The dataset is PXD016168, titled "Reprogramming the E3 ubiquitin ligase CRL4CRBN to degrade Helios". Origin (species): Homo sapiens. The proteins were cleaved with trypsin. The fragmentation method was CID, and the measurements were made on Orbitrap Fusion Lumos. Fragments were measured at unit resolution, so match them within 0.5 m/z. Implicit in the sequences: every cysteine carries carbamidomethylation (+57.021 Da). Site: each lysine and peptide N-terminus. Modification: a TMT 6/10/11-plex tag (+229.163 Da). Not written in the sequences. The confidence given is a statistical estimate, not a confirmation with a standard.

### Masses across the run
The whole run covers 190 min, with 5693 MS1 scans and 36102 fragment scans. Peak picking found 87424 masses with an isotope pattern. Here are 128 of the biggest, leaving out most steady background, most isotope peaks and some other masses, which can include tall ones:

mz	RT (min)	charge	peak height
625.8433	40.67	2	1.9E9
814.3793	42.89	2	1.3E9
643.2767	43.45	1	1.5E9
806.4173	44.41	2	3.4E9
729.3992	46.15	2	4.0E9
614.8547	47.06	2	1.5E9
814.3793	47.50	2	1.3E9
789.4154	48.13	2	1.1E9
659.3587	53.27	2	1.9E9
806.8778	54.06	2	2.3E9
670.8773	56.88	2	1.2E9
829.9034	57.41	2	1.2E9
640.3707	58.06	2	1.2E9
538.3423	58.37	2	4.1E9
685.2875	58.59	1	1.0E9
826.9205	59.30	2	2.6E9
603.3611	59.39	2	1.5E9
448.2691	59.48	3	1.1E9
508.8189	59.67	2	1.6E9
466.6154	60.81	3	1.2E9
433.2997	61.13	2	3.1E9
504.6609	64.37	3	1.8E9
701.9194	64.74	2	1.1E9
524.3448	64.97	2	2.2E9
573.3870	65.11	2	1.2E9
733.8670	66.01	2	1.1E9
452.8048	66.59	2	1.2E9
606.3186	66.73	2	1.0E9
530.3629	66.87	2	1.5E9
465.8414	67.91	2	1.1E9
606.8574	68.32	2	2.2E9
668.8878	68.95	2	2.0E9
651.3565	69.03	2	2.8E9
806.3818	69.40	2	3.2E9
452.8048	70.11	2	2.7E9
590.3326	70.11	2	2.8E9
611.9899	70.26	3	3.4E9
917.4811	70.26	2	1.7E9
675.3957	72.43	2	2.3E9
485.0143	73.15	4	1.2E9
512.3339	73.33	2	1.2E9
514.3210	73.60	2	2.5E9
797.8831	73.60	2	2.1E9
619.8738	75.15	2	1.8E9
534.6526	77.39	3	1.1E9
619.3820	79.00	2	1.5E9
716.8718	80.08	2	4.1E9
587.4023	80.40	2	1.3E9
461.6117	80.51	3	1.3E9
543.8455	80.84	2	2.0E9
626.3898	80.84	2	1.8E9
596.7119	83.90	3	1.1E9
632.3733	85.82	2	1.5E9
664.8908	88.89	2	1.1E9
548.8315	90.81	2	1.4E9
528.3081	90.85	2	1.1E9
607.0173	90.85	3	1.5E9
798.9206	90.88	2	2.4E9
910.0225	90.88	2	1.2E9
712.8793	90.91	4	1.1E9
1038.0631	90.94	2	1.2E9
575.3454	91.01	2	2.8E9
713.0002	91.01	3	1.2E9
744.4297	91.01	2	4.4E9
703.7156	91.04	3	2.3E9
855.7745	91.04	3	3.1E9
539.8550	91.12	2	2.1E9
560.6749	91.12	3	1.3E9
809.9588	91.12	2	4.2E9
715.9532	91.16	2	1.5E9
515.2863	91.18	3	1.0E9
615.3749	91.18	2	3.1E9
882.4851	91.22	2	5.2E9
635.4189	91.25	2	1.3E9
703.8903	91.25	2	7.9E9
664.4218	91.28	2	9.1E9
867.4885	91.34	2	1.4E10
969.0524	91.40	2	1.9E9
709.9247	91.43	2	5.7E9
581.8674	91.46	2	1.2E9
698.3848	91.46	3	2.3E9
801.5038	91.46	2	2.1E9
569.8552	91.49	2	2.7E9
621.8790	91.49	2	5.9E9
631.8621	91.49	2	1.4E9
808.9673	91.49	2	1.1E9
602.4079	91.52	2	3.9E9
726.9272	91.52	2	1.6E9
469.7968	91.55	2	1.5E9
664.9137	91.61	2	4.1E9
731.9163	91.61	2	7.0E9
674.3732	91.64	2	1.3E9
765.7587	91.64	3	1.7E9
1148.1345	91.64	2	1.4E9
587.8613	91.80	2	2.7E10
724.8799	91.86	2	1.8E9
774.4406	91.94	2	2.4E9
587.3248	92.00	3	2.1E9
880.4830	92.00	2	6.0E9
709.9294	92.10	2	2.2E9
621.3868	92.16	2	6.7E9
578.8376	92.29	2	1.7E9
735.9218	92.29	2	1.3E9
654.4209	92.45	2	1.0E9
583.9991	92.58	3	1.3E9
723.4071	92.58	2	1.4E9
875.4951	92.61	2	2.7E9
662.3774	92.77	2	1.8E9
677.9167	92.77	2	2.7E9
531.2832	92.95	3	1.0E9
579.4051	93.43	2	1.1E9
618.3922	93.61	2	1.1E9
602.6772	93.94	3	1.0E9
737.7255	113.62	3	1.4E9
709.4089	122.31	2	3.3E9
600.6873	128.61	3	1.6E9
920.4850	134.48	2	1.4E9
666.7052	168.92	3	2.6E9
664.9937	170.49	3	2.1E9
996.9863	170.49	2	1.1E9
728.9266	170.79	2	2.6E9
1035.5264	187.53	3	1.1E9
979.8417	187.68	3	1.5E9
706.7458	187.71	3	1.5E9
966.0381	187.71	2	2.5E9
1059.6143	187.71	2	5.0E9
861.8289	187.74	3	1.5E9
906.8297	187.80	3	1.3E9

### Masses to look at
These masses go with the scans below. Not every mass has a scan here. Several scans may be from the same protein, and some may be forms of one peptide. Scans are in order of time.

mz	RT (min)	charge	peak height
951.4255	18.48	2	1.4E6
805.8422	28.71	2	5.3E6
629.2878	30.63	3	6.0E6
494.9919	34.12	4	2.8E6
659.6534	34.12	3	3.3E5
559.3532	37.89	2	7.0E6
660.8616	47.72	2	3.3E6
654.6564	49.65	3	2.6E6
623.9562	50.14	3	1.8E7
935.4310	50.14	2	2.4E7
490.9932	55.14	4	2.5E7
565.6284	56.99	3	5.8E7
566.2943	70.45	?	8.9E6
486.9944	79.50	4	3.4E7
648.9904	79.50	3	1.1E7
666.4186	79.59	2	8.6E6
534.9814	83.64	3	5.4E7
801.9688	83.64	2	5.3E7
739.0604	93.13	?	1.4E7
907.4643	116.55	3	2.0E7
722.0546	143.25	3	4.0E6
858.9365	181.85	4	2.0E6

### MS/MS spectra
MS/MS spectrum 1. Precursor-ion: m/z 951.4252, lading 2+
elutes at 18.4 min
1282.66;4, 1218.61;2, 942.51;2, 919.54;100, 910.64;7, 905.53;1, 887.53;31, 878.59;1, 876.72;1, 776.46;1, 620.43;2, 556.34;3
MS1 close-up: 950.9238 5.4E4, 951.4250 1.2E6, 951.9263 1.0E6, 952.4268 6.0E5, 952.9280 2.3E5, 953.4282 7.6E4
Assignment: M[+15.9949]QDTM[+15.9949]EENSESALR - 60%
Fragment ions: b3 (620.43), y8-H2O (887.53), y11 (1282.66)

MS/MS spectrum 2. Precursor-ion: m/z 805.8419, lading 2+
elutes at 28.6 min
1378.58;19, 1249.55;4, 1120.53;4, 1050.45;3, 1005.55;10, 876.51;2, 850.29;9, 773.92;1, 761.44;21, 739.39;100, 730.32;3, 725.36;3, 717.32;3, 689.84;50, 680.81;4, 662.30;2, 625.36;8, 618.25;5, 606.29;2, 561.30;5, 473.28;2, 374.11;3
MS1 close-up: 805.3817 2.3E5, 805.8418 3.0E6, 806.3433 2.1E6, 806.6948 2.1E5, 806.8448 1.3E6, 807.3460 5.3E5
Assignment: DSETVDEDEEVD - 99%
Fragment ions: y4-H2O (473.28), b3 (561.30), y5 (606.29), b4 (662.30), y6-H2O (717.32), b5 (761.44), y7 (850.29), b6 (876.51), b7 (1005.55), y9 (1050.45), b8 (1120.53), b9 (1249.55), b10 (1378.58)

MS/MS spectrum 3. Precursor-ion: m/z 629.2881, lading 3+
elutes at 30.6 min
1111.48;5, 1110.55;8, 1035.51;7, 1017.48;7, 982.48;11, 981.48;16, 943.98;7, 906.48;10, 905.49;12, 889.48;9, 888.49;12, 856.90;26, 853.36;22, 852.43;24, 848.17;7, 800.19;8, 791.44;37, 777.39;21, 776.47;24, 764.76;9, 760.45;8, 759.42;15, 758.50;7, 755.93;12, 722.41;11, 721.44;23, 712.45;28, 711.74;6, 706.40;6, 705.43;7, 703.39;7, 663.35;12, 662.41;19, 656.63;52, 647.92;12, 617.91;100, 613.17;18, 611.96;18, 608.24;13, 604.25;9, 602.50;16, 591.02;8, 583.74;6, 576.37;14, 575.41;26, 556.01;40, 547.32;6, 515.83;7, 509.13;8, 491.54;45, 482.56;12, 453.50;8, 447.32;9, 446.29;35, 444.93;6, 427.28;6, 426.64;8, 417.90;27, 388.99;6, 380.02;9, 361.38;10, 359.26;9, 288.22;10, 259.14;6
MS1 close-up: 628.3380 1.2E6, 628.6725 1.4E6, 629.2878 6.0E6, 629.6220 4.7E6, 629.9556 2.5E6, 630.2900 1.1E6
Assignment: MQDTM[+15.9949]EENSESALR - 50% / M[+15.9949]QDTMEENSESALR - 50%
Fragment ions (top candidate): y2 (288.22), y3 (359.26), b1 (361.38), y7 2+ (388.99), y4 (446.29), y4 M+1 (447.32), y8 2+ (453.50), b6 2+ (491.54), b7 2+ (556.01), y5 (575.41), b3 (604.25), b9 2+ (656.63), y6 (662.41), b4 (705.43), b10-H2O 2+ (711.74), y7-H2O (758.50), y7-NH3 (759.42), y7-NH3 M+1 (760.45), y7 (776.47), b5 (852.43), y8-NH3 (888.49), y8 (905.49), b6 (981.48), b6 M+1 (982.48), y9-NH3 (1017.48), b7 (1110.55), b7 M+1 (1111.48)

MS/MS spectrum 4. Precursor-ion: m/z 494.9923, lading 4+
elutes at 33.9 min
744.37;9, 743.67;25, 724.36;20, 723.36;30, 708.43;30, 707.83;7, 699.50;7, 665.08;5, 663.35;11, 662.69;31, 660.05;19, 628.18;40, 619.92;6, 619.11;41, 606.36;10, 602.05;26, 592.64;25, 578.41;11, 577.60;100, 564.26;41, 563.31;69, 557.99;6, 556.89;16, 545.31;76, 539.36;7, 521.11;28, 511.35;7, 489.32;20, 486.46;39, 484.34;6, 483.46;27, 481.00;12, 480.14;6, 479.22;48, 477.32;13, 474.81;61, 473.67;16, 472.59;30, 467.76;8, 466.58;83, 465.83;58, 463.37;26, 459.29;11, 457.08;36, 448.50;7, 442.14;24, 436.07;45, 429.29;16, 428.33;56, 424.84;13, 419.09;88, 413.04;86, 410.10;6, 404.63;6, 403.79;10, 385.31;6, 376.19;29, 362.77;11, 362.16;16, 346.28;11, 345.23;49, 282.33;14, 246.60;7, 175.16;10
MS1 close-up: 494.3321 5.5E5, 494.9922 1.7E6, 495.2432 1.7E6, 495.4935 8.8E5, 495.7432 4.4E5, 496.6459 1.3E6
Assignment: NHM[+15.9949]HFGAITCAM[+15.9949]GIR - 99%
Fragment ions: y1 (175.16), y4 2+ (246.60), y5 2+ (282.33), y3 (345.23), y6 2+ (362.16), y7 2+ (413.04), b9 3+ (419.09), b5 2+ (457.08), b2-H2O (463.37), b10 3+ (472.59), b7 2+ (521.11), y5 (563.31), b8 2+ (577.60), b3 or b9 2+ (628.18), b10 2+ (707.83), y6 (723.36), b11 2+ (743.67)

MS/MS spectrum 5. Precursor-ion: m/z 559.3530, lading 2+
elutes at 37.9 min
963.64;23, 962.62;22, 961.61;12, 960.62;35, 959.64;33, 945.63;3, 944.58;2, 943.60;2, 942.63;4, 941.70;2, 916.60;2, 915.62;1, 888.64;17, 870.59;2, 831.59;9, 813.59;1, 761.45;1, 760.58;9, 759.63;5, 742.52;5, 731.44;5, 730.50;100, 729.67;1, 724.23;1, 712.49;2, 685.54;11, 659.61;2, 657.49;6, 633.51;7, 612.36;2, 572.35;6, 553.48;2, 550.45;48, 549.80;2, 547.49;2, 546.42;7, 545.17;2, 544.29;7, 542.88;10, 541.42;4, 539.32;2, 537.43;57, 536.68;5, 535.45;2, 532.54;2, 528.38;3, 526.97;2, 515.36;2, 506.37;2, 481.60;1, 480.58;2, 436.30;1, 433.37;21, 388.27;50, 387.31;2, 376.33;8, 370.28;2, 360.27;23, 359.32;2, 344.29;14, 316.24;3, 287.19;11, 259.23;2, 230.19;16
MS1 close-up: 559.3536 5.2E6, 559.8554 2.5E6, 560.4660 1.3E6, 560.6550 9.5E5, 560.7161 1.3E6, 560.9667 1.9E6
Assignment: GTPSLGK - 99%
Fragment ions: a1 (259.23), b1 (287.19), a2 (360.27), b2-H2O (370.28), y1 (376.33), b2 (388.27), y2 (433.37), y3-H2O (528.38), y3 (546.42), y3 M+1 (547.49), precursor-H2O 2+ (550.45), b4 (572.35), y4 (633.51), a5 (657.49), b5 (685.54), y5 (730.50), y5 M+1 (731.44), b6 (742.52), y6 (831.59)

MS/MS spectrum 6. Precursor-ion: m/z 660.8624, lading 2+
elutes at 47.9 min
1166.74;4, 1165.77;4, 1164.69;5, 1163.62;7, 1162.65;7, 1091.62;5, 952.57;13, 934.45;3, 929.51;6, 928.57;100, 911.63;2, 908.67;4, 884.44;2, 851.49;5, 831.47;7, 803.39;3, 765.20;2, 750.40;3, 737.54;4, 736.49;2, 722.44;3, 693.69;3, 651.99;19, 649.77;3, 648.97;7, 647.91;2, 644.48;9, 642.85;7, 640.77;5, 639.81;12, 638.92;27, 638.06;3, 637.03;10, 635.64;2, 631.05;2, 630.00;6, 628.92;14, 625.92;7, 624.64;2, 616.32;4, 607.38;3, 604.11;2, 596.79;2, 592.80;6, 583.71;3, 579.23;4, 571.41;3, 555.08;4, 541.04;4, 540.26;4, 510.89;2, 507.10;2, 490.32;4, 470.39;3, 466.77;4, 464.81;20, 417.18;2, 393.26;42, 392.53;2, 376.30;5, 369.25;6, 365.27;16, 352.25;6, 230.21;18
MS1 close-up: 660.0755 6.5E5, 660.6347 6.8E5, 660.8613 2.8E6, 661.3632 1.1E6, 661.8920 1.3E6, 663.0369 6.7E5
Assignment: YPPYTTPPR - 98%
Fragment ions: y3-NH3 (352.25), a1 (365.27), y3 (369.25), b1 (393.26), y8 2+ (464.81), y4 (470.39), b2 (490.32), y5 (571.41), precursor-H2O 2+ (651.99), a4 (722.44), b4 (750.40), y7 (831.47), b5 (851.49), y8 (928.57), y8 M+1 (929.51), b6-H2O (934.45), b6 (952.57)

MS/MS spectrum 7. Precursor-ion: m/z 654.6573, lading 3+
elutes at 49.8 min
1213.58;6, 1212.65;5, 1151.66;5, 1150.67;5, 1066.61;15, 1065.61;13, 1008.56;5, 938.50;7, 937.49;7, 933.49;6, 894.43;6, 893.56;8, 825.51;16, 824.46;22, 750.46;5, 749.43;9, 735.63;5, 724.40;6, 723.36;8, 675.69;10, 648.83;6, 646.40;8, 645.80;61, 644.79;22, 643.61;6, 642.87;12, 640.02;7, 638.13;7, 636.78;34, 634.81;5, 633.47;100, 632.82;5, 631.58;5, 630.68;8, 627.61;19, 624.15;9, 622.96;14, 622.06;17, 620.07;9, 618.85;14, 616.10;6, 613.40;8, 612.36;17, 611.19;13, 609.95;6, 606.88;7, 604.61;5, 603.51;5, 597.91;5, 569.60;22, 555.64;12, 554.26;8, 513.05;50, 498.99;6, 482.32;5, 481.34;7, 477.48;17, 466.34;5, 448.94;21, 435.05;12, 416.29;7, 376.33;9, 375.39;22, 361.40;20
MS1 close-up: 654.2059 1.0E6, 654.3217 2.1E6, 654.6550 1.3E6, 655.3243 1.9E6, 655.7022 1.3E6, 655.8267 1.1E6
Assignment: NHMHFGAITCAM[+15.9949]GIR selected as M+1 - 99%
Fragment ions: b4 2+ (375.39), b5 2+ (448.94), b6 2+ (477.48), b2 (481.34), b7 2+ (513.05), b8 2+ (569.60), y11 2+ (606.88), b3 (612.36), b3 M+1 (613.40), y12 2+ (675.69), y6 (723.36), b11 2+ (735.63), b4 (749.43), b4 M+1 (750.46), y7 (824.46), y8 (937.49), y9 (1008.56), y10 (1065.61), y11 (1212.65)

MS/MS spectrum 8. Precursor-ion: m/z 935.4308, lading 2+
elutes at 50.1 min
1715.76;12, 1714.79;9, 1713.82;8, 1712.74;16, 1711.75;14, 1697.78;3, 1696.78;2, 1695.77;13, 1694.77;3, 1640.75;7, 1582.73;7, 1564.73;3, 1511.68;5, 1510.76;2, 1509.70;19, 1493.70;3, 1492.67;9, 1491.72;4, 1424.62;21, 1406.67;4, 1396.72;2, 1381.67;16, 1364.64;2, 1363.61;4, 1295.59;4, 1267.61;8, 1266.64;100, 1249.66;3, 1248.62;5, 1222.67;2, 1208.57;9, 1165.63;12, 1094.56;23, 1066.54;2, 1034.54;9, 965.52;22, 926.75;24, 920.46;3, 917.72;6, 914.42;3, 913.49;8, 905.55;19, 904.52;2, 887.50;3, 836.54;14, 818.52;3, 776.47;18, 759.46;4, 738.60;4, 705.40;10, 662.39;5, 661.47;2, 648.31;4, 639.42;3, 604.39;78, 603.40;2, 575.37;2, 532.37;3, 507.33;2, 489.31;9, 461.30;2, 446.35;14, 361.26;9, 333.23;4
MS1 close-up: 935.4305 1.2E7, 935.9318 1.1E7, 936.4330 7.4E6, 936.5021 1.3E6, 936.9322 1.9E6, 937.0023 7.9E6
Assignment: MQDTMEENSESALR - 99%
Fragment ions: a1 (333.23), b1 (361.26), y4 (446.35), a2 (461.30), b2 (489.31), y5 (575.37), b3 (604.39), y6 (662.39), b4 (705.40), y7-NH3 (759.46), y7 (776.47), b5-H2O (818.52), b5 (836.54), y8-H2O (887.50), y8 (905.55), precursor-H2O 2+ (926.75), b6 (965.52), y9 (1034.54), a7 (1066.54), b7 (1094.56), y10 (1165.63), b8 (1208.57), y11-H2O (1248.62), y11 (1266.64), y11 M+1 (1267.61), b9 (1295.59), y12-H2O (1363.61), y12 (1381.67), a10 (1396.72), b10-H2O (1406.67), b10 (1424.62), y13-H2O (1491.72), y13-NH3 (1492.67), y13 (1509.70), y13 M+1 (1510.76), b11 (1511.68), b12-H2O (1564.73), b12 (1582.73), b13 (1695.77), b13 M+1 (1696.78)

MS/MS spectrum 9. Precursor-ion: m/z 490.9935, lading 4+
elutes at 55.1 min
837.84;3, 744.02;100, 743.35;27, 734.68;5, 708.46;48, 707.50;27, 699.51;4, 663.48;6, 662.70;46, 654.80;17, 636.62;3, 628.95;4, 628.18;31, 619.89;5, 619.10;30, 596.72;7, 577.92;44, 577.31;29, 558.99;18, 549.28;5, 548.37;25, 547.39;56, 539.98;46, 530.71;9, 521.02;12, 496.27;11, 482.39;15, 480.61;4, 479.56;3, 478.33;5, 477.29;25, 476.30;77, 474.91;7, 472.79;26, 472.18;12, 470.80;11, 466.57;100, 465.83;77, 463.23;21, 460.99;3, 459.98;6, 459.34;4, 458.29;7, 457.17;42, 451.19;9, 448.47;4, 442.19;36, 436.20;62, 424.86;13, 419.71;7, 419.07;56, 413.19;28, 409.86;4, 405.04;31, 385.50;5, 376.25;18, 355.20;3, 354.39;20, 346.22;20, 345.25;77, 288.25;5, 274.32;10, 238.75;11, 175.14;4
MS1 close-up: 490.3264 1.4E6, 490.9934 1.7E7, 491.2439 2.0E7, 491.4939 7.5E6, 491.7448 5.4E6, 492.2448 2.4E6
Compared with scan 4, this peptide measures about 16.00 Da lighter. Recurring here: that scan's b7 2+, b8 2+, b9 3+, b11 2+, y1 and y3. Shifted by that mass, divided by the ion's charge: that scan's y4 2+ to 238.75, y5 to 547.39, y5 2+ to 274.32, y6 to 707.50, y6 2+ to 354.39.
Assignment: NHM[+15.9949]HFGAITCAMGIR - 99%
Fragment ions: y1 (175.14), y4 2+ (238.75), y5 2+ (274.32), y2 (288.25), y3 (345.25), y6 2+ (354.39), y7 2+ (405.04), b9 3+ (419.07), b2-H2O (463.23), y4 (476.30), y4 M+1 (477.29), b7 2+ (521.02), b12 3+ or y14 3+ (539.98), y5 (547.39), y5 M+1 (548.37), b13 3+ (558.99), b8 2+ (577.31), b9 2+ or b3 (628.18), y6 (707.50), b11 2+ (743.35)

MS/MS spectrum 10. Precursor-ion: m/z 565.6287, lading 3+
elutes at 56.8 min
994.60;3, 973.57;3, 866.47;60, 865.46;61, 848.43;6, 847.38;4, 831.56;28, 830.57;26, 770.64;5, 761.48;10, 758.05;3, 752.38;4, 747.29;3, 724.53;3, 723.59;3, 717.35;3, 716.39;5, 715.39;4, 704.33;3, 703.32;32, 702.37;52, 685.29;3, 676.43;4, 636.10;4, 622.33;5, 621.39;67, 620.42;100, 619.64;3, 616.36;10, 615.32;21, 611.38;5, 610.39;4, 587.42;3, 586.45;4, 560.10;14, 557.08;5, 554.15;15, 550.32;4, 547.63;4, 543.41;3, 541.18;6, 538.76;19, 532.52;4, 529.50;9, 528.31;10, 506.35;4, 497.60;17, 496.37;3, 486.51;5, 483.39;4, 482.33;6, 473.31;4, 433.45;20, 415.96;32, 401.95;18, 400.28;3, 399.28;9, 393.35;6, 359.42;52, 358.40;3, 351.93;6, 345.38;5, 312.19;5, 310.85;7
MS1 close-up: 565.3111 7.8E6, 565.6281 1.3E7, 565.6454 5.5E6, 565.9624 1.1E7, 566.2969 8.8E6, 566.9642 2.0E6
Assignment: YLNPLYSSESHR - 99%
Fragment ions: y2 (312.19), y9 3+ or b4 2+ (359.42), b1 (393.35), y3 (399.28), y3 M+1 (400.28), b5 2+ (415.96), y7 2+ (433.45), b6 2+ (497.60), b2 (506.35), y4 (528.31), y9 2+ (538.76), y5 (615.32), y5 M+1 (616.36), b3 (620.42), y6 (702.37), b5 (830.57), y7 (865.46)

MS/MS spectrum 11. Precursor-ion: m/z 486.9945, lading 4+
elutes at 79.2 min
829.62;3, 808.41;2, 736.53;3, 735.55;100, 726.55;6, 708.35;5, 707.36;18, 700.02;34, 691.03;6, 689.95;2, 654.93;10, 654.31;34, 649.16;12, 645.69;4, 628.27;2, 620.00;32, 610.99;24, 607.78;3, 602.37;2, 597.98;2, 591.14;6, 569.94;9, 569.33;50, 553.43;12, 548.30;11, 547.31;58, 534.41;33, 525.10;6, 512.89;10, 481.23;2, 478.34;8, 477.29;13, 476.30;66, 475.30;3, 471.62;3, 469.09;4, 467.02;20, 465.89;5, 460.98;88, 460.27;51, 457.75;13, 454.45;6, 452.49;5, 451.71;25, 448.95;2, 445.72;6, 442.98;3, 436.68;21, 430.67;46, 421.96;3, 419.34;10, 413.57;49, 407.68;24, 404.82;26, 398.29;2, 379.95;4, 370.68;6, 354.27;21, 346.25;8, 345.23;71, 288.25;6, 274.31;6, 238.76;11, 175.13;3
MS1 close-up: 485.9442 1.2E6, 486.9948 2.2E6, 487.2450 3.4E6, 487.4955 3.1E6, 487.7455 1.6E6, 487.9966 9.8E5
Against scan 9, this peptide measures about 16.00 Da lighter. Shared peaks include scan 9's y3, y4, y4 2+, y5, y5 2+, y6, y6 2+ and y7 2+. Moved by the same mass, divided by the ion's charge: that scan's b7 2+ to 512.89, b8 2+ to 569.33, b9 3+ to 413.57, b11 2+ to 735.55, b13 3+ to 553.43.
Assignment: NHMHFGAITCAMGIR - 99%
Fragment ions: y1 (175.13), y4 2+ (238.76), y5 2+ (274.31), y2 (288.25), y3 (345.23), y6 2+ (354.27), y7 2+ (404.82), b9 3+ (413.57), b10 3+ (467.02), y4 (476.30), b2 (481.23), b7 2+ (512.89), b12 3+ (534.41), y5 (547.31), y5 M+1 (548.30), b13 3+ (553.43), b8 2+ (569.33), b9-H2O 2+ (610.99), b9 2+ (620.00), b10 2+ (700.02), y6 (707.36), y6 M+1 (708.35), b11 2+ (735.55), y7 (808.41), b13 2+ (829.62)

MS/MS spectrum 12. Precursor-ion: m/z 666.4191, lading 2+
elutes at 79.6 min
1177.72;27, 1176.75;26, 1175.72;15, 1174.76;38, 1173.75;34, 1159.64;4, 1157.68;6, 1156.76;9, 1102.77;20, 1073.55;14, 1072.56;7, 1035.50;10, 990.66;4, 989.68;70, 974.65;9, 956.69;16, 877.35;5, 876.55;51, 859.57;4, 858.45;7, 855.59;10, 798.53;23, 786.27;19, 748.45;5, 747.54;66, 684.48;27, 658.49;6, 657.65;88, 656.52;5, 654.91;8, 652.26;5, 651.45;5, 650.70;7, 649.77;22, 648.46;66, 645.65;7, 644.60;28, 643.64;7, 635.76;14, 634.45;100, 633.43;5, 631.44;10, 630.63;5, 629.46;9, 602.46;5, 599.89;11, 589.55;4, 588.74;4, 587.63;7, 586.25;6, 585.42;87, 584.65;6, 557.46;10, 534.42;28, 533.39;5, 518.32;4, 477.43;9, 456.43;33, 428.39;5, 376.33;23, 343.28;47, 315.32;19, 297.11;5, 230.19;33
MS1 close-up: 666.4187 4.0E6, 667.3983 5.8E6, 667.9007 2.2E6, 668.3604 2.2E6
Assignment: LLEVNGTK - 99%
Fragment ions: a1 (315.32), b1 (343.28), y1 (376.33), a2 (428.39), b2 (456.43), y2 (477.43), y3 (534.42), a3 (557.46), b3 (585.42), b3 M+1 (586.25), y4-NH3 (631.44), y4 (648.46), a4 (656.52), precursor-H2O 2+ (657.65), b4 (684.48), y5 (747.54), y5 M+1 (748.45), b5 (798.53), b6 (855.59), y6-H2O (858.45), y6 (876.55), b7 (956.69), y7 (989.68), y7 M+1 (990.66)

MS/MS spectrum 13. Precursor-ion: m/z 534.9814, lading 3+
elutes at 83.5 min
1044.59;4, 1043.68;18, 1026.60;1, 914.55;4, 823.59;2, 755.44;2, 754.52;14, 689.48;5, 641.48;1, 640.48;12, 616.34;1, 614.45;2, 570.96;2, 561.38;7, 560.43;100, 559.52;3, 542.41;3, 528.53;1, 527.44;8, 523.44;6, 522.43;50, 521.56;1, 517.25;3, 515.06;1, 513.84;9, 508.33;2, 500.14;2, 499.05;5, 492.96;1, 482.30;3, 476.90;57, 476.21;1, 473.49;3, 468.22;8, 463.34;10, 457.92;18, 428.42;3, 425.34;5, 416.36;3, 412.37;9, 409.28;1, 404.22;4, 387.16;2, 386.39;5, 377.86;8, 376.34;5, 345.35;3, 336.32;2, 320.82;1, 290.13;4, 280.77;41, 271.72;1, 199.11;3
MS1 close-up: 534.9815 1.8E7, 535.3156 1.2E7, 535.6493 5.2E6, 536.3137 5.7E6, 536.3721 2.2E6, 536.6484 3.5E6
Assignment: VVVLNCEPSK - 98%
Fragment ions: y3 2+ (280.77), y4 2+ (345.35), y1 (376.34), b5 2+ (377.86), y5-H2O 2+ (416.36), y5 2+ (425.34), b2 (428.42), b6 2+ (457.92), y2 (463.34), y6 2+ (482.30), b7 2+ (522.43), b3 (527.44), b3 M+1 (528.53), y3-H2O (542.41), y3 (560.43), y3 M+1 (561.38), b4 (640.48), b4 M+1 (641.48), y4 (689.48), b5 (754.52), b5 M+1 (755.44), b6 (914.55), b7 (1043.68), b7 M+1 (1044.59)

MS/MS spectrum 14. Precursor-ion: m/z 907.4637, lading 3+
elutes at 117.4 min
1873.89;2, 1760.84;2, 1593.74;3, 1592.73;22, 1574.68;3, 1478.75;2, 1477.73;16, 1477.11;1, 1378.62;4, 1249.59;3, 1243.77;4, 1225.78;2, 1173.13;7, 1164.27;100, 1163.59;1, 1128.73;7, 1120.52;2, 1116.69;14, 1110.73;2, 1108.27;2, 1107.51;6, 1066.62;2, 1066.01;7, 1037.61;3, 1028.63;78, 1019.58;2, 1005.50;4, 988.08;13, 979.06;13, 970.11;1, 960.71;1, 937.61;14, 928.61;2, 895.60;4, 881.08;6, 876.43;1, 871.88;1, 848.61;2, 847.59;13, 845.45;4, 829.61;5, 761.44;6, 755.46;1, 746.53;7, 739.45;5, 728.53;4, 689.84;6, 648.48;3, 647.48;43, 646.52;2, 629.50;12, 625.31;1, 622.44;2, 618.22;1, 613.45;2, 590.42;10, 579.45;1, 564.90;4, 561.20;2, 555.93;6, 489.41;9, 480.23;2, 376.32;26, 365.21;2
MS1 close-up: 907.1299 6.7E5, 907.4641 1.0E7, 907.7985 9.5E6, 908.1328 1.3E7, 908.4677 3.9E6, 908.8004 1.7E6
Relative to scan 2, this peptide measures about 1109.70 Da heavier. Recurring here: that scan's b5, b6, b7, b8, b9 and b10.
Assignment: DSETVDEDEEVDPALTVGTIK - 99%
Fragment ions: y1 (376.32), y2 (489.41), y9 2+ (564.90), y3 (590.42), y4-H2O (629.50), y4 (647.48), y4 M+1 (648.48), b10 2+ (689.84), y5-H2O (728.53), b11 2+ (739.45), y5 (746.53), b5 (761.44), y6-H2O (829.61), b13 2+ (845.45), y6 (847.59), y6 M+1 (848.61), b6 (876.43), b14 2+ (881.08), b15 2+ (937.61), y7 (960.71), b16-H2O 2+ (979.06), b16 2+ (988.08), b7 (1005.50), b17-H2O 2+ (1028.63), b17 2+ (1037.61), b18 2+ (1066.01), b19-H2O 2+ (1107.51), b19 2+ (1116.69), b8 (1120.52), y9 (1128.73), b20-H2O 2+ (1164.27), b20 2+ (1173.13), y10 (1243.77), b9 (1249.59), b10 (1378.62), b11 (1477.73), b11 M+1 (1478.75), b12-H2O (1574.68), b12 (1592.73), b12 M+1 (1593.74), b14 (1760.84), b15 (1873.89)

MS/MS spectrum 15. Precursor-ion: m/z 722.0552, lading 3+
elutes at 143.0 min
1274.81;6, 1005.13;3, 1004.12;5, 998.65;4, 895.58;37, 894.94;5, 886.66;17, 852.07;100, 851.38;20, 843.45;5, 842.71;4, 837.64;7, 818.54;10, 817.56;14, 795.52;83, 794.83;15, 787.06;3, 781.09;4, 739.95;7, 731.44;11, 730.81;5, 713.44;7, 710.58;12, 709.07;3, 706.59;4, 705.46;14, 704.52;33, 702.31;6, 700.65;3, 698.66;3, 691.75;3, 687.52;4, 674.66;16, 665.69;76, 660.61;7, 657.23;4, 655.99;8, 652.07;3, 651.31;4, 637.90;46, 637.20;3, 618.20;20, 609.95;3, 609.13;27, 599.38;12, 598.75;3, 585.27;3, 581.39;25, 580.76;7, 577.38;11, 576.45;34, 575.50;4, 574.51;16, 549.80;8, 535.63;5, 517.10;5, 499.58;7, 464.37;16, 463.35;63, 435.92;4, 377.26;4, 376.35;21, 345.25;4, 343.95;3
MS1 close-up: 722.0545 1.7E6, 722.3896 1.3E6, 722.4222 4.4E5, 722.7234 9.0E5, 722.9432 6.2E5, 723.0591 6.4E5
Assignment: DCHDIYNSLLQLSK - 99%
Fragment ions: b1 (345.25), y1 (376.35), y1 M+1 (377.26), b5 2+ (435.92), y2 (463.35), y2 M+1 (464.37), b7 2+ (574.51), y3 (576.45), y3 M+1 (577.38), b8-H2O 2+ or b8-NH3 2+ (609.13), b8 2+ (618.20), b9 2+ (674.66), y4-NH3 (687.52), y4 (704.52), y4 M+1 (705.46), b10 2+ (730.81), b11 2+ (794.83), y5 (817.56), b12 2+ (851.38), b13 2+ (894.94)

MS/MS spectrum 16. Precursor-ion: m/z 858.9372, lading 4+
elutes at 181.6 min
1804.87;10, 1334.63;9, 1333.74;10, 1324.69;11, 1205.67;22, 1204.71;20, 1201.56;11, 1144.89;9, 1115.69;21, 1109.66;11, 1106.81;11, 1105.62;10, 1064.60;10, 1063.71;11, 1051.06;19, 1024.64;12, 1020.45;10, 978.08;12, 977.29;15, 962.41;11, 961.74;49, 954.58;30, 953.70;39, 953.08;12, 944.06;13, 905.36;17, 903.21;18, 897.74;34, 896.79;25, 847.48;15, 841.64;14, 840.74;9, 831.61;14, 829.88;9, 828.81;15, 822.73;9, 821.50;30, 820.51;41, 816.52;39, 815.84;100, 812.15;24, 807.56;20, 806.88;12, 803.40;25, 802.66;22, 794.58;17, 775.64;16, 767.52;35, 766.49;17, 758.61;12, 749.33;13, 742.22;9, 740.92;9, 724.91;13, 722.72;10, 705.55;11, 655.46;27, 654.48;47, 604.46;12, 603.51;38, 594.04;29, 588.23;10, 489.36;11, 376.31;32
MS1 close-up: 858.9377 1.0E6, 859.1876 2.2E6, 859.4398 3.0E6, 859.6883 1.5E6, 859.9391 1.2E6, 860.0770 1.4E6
Assignment: YLAGADPSTVEM[+15.9949]CYPPIIQSGGNYNLK - 90%
Fragment ions: y1 (376.31), y2 (489.36), y3 (603.51), y3 M+1 (604.46), b5 (705.55), y4 (766.49), b13-H2O 2+ (812.15), y13 2+ (815.84), b6 (820.51), y15 2+ (977.29), y8-H2O (1063.71), b9 (1105.62), b10 (1204.71), b11 (1333.74), b11 M+1 (1334.63)

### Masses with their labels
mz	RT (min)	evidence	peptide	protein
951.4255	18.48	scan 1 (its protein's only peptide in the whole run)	M[+15.9949]QDTM[+15.9949]EENSESALR (uncertain)	PTPN2, if the peptide is right (rests on one peptide)
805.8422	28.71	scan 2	DSETVDEDEEVD	PDCD11
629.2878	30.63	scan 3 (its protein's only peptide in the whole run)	MQDTM[+15.9949]EENSESALR (site uncertain)	PTPN2 (rests on one peptide)
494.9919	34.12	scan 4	NHM[+15.9949]HFGAITCAM[+15.9949]GIR	SUPT16H
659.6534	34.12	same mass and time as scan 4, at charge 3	NHM[+15.9949]HFGAITCAM[+15.9949]GIR	SUPT16H
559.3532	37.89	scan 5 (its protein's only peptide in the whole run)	GTPSLGK	HIRIP3 (rests on one peptide)
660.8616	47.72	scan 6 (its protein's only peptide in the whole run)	YPPYTTPPR	KIF1C (rests on one peptide)
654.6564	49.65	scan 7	NHMHFGAITCAM[+15.9949]GIR selected as M+1	SUPT16H
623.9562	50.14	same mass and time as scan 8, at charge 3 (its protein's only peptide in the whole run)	MQDTMEENSESALR	PTPN2 (rests on one peptide)
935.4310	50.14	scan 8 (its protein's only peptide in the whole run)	MQDTMEENSESALR	PTPN2 (rests on one peptide)
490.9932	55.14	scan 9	NHM[+15.9949]HFGAITCAMGIR	SUPT16H
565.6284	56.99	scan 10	YLNPLYSSESHR	MTMR6
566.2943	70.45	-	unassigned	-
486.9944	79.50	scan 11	NHMHFGAITCAMGIR	SUPT16H
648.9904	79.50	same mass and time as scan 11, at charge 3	NHMHFGAITCAMGIR	SUPT16H
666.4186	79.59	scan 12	LLEVNGTK	MTMR6
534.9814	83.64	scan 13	VVVLNCEPSK	PDCD11
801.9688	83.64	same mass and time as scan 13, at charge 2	VVVLNCEPSK	PDCD11
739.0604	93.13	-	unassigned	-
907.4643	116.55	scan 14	DSETVDEDEEVDPALTVGTIK	PDCD11
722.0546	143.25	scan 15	DCHDIYNSLLQLSK	MTMR6
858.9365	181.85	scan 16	YLAGADPSTVEM[+15.9949]CYPPIIQSGGNYNLK	SUPT16H

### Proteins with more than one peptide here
- Scans 2, 13 and 14: 3 peptides of Protein RRP5 homolog (PDCD11, Q14690). These scans cover residues 594-603 and 1009-1029 of its 1871 residues.
- Scans 4, 7, 9, 11 and 16: 2 peptides of FACT complex subunit SPT16 (SUPT16H, Q9Y5B9). These scans cover residues 230-256 and 264-278 of its 1047 residues.
- Scans 10, 12 and 15: 3 peptides of Phosphatidylinositol-3,5-bisphosphate 3-phosphatase MTMR6 (MTMR6, Q9Y217). These scans cover residues 87-100, 284-291 and 468-479 of its 621 residues.